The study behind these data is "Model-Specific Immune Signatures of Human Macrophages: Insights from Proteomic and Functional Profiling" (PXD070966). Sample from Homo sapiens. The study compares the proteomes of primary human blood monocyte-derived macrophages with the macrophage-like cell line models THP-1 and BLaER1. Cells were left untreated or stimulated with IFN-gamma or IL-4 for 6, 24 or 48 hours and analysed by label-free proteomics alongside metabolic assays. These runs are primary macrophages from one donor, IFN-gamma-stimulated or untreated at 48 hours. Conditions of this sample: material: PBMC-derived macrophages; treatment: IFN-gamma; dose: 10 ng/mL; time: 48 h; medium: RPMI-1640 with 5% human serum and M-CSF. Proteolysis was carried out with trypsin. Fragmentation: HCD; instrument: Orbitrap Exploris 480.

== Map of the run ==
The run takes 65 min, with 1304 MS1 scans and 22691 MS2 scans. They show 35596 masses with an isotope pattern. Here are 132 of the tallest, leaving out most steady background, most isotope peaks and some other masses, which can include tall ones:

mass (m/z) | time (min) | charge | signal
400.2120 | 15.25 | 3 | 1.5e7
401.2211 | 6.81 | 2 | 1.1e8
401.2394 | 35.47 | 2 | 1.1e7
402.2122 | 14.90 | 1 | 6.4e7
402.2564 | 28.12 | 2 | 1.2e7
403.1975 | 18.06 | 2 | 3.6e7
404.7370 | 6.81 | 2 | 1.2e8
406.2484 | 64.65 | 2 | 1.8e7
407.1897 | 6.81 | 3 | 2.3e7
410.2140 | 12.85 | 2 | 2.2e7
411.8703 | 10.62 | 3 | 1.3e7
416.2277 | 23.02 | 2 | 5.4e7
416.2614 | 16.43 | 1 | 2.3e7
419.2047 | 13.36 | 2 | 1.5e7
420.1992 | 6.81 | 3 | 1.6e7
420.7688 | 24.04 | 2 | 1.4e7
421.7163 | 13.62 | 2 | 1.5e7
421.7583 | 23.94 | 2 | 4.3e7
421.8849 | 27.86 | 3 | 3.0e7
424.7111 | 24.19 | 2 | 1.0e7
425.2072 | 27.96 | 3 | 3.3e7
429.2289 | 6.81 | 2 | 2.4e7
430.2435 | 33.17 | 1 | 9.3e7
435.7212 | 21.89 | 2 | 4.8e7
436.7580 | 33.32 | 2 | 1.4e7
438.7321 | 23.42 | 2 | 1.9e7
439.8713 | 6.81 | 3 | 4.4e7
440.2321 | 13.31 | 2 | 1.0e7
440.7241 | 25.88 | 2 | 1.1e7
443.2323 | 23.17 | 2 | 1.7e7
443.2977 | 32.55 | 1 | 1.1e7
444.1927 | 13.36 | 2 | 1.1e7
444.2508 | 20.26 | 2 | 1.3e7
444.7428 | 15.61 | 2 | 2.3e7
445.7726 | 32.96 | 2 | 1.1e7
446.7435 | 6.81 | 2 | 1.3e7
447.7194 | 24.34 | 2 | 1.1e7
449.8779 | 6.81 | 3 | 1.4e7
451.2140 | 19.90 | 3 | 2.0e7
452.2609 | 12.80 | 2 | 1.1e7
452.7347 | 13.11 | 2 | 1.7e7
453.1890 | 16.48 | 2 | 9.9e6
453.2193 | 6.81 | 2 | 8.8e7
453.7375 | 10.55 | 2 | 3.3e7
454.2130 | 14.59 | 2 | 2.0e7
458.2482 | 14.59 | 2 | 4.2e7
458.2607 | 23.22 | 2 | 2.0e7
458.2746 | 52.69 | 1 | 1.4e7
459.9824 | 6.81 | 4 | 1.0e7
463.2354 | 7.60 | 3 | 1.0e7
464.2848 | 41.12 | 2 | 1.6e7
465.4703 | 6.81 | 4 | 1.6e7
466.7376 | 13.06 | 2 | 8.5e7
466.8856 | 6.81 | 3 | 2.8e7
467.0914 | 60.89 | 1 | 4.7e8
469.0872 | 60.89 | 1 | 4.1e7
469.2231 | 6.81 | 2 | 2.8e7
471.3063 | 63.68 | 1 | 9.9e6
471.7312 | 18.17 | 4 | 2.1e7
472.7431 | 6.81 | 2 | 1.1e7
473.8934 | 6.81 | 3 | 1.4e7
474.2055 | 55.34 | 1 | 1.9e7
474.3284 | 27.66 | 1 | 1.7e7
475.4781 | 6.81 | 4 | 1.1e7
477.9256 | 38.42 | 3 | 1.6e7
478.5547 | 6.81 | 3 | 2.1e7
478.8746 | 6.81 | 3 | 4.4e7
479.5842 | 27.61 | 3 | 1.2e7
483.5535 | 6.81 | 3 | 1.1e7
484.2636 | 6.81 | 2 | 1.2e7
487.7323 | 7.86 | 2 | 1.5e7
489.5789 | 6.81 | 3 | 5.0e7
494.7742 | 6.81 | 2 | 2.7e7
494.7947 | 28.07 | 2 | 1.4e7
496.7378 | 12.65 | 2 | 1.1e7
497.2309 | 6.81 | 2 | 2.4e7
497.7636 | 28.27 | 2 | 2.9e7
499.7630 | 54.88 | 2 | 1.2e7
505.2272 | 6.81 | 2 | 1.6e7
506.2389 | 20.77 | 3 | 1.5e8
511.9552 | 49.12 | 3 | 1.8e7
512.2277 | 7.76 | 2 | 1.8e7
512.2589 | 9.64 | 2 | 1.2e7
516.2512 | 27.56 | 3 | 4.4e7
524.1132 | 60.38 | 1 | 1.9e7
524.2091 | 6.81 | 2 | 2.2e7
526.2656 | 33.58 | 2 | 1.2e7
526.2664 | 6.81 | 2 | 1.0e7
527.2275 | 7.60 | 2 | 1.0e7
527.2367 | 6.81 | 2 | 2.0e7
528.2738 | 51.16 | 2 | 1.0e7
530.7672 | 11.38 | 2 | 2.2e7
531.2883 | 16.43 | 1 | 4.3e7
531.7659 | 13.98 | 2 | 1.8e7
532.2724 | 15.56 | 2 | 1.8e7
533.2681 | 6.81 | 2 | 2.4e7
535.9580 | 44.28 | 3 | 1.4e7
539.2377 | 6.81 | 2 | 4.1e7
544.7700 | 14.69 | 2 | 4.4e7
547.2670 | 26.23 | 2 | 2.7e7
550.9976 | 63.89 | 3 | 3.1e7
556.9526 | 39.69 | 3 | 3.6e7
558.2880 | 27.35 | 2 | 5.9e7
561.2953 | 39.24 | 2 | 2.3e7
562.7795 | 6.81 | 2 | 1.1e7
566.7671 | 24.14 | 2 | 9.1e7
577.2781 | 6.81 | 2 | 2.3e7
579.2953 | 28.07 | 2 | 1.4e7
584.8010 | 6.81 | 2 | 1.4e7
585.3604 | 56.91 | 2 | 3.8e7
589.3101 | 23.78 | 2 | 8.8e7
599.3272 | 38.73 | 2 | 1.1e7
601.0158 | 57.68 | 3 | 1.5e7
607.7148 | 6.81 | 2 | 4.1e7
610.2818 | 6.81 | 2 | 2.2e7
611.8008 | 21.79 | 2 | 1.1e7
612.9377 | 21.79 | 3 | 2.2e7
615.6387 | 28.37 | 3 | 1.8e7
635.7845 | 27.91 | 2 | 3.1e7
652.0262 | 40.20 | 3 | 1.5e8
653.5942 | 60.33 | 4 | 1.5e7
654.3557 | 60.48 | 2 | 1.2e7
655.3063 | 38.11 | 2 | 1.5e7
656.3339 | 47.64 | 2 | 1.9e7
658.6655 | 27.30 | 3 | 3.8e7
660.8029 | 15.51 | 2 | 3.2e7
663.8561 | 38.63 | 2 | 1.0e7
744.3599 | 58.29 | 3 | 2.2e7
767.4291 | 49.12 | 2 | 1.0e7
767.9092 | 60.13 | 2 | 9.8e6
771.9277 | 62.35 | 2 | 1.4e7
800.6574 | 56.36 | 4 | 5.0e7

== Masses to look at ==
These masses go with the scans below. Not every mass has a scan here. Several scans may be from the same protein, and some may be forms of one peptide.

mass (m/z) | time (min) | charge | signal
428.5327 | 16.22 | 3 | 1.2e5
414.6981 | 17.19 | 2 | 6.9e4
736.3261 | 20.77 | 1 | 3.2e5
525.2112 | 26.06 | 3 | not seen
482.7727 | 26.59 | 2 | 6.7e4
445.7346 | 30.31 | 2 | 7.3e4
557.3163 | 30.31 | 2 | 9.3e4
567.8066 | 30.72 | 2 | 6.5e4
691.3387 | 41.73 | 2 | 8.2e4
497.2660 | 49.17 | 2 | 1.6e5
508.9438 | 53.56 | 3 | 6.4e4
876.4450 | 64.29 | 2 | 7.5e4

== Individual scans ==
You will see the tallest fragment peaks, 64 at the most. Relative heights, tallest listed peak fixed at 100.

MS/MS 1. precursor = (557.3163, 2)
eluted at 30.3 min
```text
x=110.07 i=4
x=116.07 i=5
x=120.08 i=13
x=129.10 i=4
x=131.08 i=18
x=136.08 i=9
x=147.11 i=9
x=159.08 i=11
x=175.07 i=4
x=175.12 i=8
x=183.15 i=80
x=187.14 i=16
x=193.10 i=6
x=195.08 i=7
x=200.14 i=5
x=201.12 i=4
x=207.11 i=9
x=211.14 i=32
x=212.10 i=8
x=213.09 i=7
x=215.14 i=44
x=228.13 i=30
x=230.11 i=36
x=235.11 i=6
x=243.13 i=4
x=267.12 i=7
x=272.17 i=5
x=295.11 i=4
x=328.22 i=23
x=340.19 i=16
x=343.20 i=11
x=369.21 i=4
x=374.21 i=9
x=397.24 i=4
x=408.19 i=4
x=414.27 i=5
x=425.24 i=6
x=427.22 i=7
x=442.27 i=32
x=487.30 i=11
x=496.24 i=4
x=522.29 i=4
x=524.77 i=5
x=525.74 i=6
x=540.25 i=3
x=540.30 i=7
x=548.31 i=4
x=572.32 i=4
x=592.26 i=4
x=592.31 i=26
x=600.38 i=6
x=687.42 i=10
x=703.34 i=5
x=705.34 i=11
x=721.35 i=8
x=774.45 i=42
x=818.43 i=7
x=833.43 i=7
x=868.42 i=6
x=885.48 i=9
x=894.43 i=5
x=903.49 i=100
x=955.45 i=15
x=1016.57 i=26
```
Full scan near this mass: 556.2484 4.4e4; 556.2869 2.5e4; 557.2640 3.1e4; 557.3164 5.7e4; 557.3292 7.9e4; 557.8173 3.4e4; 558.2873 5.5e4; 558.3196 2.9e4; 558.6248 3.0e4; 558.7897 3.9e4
Proposed peptides:
1) PIESSILAQR [0.99]
Protein: Ribosomal protein S6 kinase alpha-1 (RPS6KA1, Q15418)
Identified fragments:
903.49,y8
183.15,a2
215.14,int IE-CO
774.45,y7
211.14,b2
1016.57,y9
340.19,b3
487.30,y4
687.42,y6
885.48,y8-H2O
374.21,y3
175.12,y1
427.22,b4
600.38,y5
548.31,precursor-H2O++
201.12,int SI
175.07,int SS
496.24,b5-H2O
243.13,int IE

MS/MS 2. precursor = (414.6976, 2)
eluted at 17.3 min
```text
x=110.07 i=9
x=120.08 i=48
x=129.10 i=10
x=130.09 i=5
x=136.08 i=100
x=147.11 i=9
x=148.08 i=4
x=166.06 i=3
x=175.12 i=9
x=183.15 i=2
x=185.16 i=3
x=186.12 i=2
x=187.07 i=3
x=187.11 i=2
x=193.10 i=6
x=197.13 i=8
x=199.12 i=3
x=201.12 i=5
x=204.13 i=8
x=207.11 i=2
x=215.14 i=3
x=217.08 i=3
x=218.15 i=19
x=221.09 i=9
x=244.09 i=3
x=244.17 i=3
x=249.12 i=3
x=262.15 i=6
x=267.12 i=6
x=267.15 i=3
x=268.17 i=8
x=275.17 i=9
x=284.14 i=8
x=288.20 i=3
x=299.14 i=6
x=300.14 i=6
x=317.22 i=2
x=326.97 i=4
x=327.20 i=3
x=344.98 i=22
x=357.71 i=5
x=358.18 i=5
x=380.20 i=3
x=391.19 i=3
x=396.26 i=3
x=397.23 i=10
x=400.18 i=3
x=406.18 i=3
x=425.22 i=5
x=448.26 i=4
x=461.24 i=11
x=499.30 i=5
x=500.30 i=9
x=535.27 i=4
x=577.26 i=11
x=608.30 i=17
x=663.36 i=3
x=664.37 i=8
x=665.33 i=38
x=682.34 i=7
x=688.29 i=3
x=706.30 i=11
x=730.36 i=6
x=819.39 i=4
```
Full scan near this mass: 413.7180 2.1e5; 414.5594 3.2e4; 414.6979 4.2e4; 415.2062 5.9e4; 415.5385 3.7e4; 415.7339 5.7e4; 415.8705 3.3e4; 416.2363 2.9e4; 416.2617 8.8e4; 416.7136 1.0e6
Proposed peptides:
1) YGFGEAGK [0.99]
Protein: Peptidyl-prolyl cis-trans isomerase FKBP5 (FKBP5, Q13451)
Identified fragments:
136.08,imm(Y)
120.08,imm(F)
665.33,y7
608.30,y6
461.24,y5
129.10,y1-H2O
275.17,y3
221.09,b2
147.11,y1
204.13,y2
193.10,a2
130.09,y1-NH3
406.18,precursor-NH3++
187.07,int GE
187.11,y2-NH3
186.12,y2-H2O

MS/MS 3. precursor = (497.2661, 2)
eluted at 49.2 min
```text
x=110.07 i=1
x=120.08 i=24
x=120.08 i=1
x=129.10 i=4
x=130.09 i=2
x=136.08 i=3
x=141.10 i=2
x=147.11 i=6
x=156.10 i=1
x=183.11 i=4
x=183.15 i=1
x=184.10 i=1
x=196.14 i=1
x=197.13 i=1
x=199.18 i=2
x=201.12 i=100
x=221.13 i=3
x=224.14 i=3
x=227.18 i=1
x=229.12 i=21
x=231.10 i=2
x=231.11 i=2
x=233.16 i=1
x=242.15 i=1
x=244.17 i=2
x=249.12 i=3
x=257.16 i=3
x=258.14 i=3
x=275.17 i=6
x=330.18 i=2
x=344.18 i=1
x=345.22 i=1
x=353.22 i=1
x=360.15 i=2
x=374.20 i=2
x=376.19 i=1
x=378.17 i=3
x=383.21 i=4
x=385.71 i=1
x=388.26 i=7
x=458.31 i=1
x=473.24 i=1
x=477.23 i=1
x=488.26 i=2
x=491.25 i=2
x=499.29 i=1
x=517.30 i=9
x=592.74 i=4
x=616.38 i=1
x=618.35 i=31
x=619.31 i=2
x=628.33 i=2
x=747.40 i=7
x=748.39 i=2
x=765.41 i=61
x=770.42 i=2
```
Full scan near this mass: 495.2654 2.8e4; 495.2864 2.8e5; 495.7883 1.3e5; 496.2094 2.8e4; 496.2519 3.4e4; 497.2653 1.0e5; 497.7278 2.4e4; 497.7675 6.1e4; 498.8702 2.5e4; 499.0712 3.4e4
Proposed peptides:
1) DLFTELQK [0.99]
Protein: Integrin alpha-L (ITGAL, P20701)
Identified fragments:
201.12,a2
765.41,y6
618.35,y5
120.08,imm(F)
229.12,b2
517.30,y4
388.26,y3
747.40,y6-H2O
275.17,y2
147.11,y1
383.21,y6++
129.10,y1-H2O
257.16,y2-H2O
258.14,y2-NH3
378.17,int FTE
221.13,int FT-CO
249.12,int FT
130.09,y1-NH3
360.15,int FTE-H2O
231.10,int TE
374.20,y6-H2O++
491.25,int LFTE
231.11,int FT-H2O
748.39,y6-NH3
488.26,precursor-H2O++
499.29,y4-H2O
242.15,int LQ
344.18,int TEL
376.19,b3
477.23,b4

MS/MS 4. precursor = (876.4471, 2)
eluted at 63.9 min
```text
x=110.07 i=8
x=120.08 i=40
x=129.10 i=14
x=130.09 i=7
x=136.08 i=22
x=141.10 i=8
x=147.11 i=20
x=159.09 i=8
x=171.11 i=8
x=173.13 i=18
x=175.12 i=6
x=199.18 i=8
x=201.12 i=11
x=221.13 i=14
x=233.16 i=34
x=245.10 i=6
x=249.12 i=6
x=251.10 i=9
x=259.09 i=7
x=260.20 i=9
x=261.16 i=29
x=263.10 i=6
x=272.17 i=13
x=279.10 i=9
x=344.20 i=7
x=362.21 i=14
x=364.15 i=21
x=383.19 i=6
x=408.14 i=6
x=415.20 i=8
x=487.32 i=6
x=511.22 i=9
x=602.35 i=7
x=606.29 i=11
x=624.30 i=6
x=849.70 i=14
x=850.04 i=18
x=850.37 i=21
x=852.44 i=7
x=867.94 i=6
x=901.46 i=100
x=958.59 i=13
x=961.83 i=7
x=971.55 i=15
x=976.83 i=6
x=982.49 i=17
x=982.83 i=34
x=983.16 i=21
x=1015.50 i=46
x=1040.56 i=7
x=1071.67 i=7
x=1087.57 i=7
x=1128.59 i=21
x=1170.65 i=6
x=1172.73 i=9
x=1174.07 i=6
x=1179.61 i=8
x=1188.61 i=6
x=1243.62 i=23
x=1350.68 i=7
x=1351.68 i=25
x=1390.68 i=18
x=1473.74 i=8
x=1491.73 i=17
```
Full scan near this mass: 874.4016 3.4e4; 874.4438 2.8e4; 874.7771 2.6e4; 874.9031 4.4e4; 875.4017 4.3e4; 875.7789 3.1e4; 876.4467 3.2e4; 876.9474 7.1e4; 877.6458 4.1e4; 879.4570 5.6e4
Proposed peptides:
1) LFTFDLNPSDDNILK [0.99]
Protein: Plexin-D1 (PLXND1, Q9Y4D7)
Identified fragments:
901.46,y8
1015.50,y9
120.08,imm(F)
233.16,a2
261.16,b2
1243.62,y11
364.15,int TFD
1128.59,y10
147.11,y1
1390.68,y12
1491.73,y13
362.21,b3
221.13,int FT-CO
129.10,y1-H2O
606.29,b5-H2O
260.20,y2
511.22,int FTFD
344.20,b3-H2O
130.09,y1-NH3
602.35,y5
624.30,b5
249.12,int FT
487.32,y4
263.10,int FD

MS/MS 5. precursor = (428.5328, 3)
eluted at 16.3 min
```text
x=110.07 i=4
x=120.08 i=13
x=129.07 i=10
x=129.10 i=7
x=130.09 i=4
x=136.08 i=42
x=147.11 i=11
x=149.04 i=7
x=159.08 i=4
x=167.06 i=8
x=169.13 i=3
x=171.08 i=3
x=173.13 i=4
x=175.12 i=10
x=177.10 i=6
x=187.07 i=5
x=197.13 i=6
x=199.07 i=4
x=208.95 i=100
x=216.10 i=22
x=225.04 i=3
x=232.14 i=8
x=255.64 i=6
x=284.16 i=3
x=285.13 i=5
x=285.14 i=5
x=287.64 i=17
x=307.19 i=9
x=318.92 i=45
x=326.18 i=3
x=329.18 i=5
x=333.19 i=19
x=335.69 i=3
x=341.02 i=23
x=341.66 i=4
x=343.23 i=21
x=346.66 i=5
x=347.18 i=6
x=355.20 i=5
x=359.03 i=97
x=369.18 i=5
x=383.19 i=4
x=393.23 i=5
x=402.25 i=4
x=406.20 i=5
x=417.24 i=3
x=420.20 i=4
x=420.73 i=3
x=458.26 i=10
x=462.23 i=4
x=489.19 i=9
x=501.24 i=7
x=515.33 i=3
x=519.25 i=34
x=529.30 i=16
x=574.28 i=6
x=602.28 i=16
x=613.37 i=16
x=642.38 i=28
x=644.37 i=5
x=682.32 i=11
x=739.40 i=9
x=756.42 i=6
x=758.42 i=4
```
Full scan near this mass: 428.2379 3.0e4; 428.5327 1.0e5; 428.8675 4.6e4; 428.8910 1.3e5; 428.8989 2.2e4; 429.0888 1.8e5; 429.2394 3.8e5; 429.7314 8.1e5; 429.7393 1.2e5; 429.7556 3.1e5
Proposed peptides:
1) FHM[Oxidation]GLYGETGR [0.99]
Protein: Testis-expressed protein 264 (TEX264, Q9Y6I9)
Identified fragments:
136.08,imm(Y)
519.25,y5
333.19,y3
602.28,b5
120.08,imm(F)
682.32,y6
175.12,y1
489.19,b4
232.14,y2
501.24,y5-H2O
574.28,a5
285.13,b2
462.23,y4
341.66,y6++
110.07,imm(H)

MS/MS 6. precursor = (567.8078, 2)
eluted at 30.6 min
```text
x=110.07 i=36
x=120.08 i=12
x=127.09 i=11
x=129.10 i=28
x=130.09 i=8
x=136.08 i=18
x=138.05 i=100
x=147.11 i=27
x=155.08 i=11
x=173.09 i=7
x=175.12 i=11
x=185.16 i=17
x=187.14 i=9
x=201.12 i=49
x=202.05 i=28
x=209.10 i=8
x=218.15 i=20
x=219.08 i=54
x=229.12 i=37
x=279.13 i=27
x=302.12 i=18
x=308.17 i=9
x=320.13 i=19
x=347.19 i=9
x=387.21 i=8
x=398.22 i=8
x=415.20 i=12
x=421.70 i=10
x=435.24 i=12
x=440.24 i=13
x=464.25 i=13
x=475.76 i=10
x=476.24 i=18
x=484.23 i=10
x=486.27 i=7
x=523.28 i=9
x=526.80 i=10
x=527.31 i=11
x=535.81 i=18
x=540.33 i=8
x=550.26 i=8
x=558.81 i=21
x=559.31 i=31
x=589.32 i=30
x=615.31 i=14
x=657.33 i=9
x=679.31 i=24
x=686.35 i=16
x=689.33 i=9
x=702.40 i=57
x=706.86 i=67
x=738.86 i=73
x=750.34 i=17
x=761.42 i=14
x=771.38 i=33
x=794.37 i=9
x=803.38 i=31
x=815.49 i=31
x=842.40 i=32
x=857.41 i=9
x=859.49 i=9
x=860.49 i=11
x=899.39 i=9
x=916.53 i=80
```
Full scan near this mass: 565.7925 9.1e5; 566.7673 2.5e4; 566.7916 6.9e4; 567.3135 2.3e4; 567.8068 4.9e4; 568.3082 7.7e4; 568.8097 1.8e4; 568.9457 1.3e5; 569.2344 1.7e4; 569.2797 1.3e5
Proposed peptides:
1) AM[Oxidation]TILLEEAK [0.99]
Protein: Double-stranded RNA-specific adenosine deaminase (ADAR, P55265)
Identified fragments:
916.53,y8
702.40,y6
219.08,b2
201.12,y2-NH3
815.49,y7
589.32,y5
129.10,y1-H2O
147.11,y1
218.15,y2
320.13,b3
535.81,precursor-CH4SO++
302.12,b3-H2O
476.24,y4
415.20,b4-H2O
155.08,b2-CH4SO
523.28,y9-H2O++
347.19,y3
130.09,y1-NH3

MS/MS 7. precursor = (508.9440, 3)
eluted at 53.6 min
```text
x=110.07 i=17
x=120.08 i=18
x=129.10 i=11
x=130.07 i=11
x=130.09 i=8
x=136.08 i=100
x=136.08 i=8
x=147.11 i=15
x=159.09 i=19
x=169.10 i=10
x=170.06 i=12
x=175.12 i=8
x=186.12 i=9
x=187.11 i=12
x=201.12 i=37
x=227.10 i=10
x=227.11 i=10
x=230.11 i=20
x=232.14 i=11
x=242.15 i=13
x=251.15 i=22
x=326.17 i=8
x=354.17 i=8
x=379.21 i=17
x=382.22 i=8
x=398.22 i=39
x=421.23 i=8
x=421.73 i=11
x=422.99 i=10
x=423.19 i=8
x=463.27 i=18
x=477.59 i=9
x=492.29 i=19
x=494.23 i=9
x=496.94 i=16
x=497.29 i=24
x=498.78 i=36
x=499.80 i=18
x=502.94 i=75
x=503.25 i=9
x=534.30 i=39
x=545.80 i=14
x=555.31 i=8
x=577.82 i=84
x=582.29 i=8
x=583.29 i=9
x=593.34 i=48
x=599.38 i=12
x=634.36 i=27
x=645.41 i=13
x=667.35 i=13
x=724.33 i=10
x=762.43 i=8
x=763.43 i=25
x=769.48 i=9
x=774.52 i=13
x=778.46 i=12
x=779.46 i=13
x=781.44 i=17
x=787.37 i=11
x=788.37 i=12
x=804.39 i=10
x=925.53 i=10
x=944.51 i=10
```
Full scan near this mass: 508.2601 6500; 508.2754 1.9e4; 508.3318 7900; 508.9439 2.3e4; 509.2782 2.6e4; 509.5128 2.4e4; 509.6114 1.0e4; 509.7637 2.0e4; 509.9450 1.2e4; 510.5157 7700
Proposed peptides:
1) QEISAAFK[Carbamidomethyl]TLFGR [0.75]
Protein: Annexin A5 (ANXA5, P08758), if the peptide is right
Identified fragments:
577.82,y10++
502.94,precursor-H2O+++
593.34,y5
534.30,y9++
201.12,int IS
498.78,y8++
634.36,y11++
230.11,a2
492.29,y4
463.27,y7++
120.08,imm(F)
379.21,y3
667.35,b12-NH3++
778.46,y6
232.14,y2
925.53,y7
354.17,b3-NH3
582.29,b6-H2O
175.12,y1

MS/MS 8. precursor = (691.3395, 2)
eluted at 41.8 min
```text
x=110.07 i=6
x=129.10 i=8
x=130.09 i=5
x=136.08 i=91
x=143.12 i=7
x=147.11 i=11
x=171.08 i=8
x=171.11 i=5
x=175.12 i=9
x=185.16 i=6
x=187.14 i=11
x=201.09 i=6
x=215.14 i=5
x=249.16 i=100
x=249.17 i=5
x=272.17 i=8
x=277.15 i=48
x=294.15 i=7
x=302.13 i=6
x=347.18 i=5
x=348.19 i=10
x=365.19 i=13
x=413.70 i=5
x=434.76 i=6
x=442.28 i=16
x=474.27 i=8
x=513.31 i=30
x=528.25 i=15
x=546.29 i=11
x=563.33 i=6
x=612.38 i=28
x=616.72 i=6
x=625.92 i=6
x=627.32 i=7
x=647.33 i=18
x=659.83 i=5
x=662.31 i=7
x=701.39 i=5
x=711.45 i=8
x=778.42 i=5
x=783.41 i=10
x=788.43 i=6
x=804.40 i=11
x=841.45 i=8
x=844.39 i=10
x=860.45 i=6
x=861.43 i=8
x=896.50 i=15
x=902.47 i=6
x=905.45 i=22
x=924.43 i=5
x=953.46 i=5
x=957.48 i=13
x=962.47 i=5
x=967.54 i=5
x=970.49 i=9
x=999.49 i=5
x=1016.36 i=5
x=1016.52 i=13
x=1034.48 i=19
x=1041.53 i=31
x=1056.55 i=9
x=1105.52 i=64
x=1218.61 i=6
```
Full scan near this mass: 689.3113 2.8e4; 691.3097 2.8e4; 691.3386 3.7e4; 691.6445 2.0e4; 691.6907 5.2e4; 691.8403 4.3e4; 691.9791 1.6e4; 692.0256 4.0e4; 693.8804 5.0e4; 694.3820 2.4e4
Proposed peptides:
1) YLAETLYYAM[Oxidation]K [0.99]
Protein: Annexin A5 (ANXA5, P08758)
Identified fragments:
249.16,a2
136.08,imm(Y)
1105.52,y9
277.15,b2
1041.53,y9-CH4SO
905.45,y7
1034.48,y8
528.25,y4
365.19,y3
187.14,int TL-CO
147.11,y1
804.40,y6
348.19,b3
970.49,y8-CH4SO
129.10,y1-H2O
841.45,y7-CH4SO
294.15,y2
627.32,y5-CH4SO
302.13,int AET
201.09,int AE
1218.61,y10
130.09,y1-NH3
999.49,b8-H2O
215.14,int TL

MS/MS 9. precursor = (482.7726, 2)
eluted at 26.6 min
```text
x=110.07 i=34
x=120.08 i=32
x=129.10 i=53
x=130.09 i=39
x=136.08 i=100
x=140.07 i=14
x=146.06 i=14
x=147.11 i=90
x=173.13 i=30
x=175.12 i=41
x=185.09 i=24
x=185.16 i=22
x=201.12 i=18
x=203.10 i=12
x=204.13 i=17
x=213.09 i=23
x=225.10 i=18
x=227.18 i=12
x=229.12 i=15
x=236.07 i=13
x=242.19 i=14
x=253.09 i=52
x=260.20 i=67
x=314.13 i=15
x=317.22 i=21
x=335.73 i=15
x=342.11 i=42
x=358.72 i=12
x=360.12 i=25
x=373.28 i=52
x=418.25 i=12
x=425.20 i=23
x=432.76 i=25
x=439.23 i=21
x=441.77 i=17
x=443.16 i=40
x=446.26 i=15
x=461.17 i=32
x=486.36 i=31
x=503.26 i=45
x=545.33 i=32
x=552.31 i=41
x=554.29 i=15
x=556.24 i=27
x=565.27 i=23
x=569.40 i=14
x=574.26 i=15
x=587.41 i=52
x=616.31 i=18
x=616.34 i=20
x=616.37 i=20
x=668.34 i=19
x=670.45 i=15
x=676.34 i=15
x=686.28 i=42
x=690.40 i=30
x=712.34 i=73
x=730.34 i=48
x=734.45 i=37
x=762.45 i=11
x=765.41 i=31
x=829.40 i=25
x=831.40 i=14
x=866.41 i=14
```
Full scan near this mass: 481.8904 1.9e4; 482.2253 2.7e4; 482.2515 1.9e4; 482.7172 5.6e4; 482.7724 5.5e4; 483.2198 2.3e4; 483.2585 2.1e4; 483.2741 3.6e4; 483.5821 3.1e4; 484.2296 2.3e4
Proposed peptides:
1) ETM[Oxidation]TLILK [0.99]
Protein: Ribosomal protein S6 kinase alpha-1 (RPS6KA1, Q15418)
Identified fragments:
147.11,y1
260.20,y2
129.10,y1-H2O
373.28,y3
587.41,y5
130.09,y1-NH3
734.45,y6
461.17,b4-H2O
486.36,y4
360.12,b3-H2O
213.09,b2-H2O
574.26,b5-H2O
314.13,b3-CH4SO
670.45,y6-CH4SO
569.40,y5-H2O
242.19,y2-H2O
203.10,a2
418.25,y7++
358.72,y6-H2O++

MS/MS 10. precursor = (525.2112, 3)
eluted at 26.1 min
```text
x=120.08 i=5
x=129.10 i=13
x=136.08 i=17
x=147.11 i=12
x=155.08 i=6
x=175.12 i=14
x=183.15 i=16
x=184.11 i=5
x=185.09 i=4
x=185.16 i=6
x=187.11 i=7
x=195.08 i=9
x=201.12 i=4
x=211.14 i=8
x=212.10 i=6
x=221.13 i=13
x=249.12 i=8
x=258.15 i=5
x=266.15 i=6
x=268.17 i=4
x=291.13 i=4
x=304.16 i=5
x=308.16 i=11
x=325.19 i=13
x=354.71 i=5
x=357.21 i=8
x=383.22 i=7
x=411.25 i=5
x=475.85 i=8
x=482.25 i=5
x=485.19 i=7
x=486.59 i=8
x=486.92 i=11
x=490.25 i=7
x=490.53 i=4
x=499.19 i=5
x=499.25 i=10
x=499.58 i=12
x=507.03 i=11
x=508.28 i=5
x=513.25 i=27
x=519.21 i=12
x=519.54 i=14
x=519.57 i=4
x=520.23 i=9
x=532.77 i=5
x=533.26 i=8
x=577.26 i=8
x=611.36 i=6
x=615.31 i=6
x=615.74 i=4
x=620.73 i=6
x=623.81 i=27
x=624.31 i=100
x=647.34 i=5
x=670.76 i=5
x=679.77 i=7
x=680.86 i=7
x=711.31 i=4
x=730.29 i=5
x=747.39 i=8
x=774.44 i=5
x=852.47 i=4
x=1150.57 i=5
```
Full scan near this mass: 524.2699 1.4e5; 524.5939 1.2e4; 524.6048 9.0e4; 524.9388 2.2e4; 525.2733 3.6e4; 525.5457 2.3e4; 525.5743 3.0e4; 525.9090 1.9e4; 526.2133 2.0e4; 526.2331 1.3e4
Proposed peptides:
1) NTQIDNSWGSEER with a calcium ion in place of two protons (+37.947 Da) (unlocalised) [0.40]
Protein: Galectin-9 (LGALS9, O00182), if the peptide is right
Identified fragments:
175.12,y1
519.54,precursor-NH3+++
519.21,precursor-H2O+++
520.23,y4
577.26,y5
679.77,y11++
670.76,y11-H2O++
730.29,y12++
304.16,y2
615.74,y10++

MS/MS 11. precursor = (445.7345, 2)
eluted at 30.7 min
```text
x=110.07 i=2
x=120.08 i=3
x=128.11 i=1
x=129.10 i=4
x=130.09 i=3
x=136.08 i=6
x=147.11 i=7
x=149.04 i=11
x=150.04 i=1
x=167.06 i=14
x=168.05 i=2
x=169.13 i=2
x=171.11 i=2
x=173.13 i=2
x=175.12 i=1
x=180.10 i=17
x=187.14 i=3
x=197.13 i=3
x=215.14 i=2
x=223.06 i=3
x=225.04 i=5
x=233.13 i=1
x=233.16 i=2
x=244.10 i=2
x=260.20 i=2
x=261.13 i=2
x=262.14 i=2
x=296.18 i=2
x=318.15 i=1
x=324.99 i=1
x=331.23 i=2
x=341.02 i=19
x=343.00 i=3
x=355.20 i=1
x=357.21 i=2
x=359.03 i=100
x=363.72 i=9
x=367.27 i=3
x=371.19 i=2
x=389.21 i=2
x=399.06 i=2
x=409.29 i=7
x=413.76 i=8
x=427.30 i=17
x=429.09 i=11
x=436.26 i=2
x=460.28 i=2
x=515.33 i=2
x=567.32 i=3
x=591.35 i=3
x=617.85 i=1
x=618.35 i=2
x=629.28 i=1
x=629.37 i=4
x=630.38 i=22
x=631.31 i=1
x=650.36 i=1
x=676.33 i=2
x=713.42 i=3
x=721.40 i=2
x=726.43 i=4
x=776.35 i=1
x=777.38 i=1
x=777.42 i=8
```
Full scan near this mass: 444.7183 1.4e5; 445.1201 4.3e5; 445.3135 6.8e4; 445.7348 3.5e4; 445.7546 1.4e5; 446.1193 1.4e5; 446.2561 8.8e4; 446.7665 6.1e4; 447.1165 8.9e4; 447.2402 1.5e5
Proposed peptides:
1) LTVDEWK [0.90]
Protein: Mitogen-activated protein kinase 13 (MAPK13, O15264)
Identified fragments:
147.11,y1
129.10,y1-H2O
197.13,b2-H2O
130.09,y1-NH3
187.14,a2
215.14,b2
676.33,y5
777.38,y6

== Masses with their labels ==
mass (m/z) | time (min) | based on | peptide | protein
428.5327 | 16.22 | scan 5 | FHM[Oxidation]GLYGETGR | TEX264
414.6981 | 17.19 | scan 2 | YGFGEAGK | FKBP5
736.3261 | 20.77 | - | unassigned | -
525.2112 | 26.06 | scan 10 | NTQIDNSWGSEER with a calcium ion in place of two protons (+37.947 Da); the site is not settled (only a guess) | LGALS9, if the peptide is right
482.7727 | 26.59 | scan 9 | ETM[Oxidation]TLILK | RPS6KA1
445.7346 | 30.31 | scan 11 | LTVDEWK | MAPK13
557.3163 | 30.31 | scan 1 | PIESSILAQR | RPS6KA1
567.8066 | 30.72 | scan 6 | AM[Oxidation]TILLEEAK | ADAR
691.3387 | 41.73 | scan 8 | YLAETLYYAM[Oxidation]K | ANXA5
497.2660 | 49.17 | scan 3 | DLFTELQK | ITGAL
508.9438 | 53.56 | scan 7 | QEISAAFK[Carbamidomethyl]TLFGR (uncertain) | ANXA5, if the peptide is right
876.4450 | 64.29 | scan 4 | LFTFDLNPSDDNILK | PLXND1

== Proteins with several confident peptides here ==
- Scans 1 and 9: 2 peptides of Ribosomal protein S6 kinase alpha-1 (RPS6KA1, Q15418). These scans cover residues 269-276 and 716-725 of its 735 residues.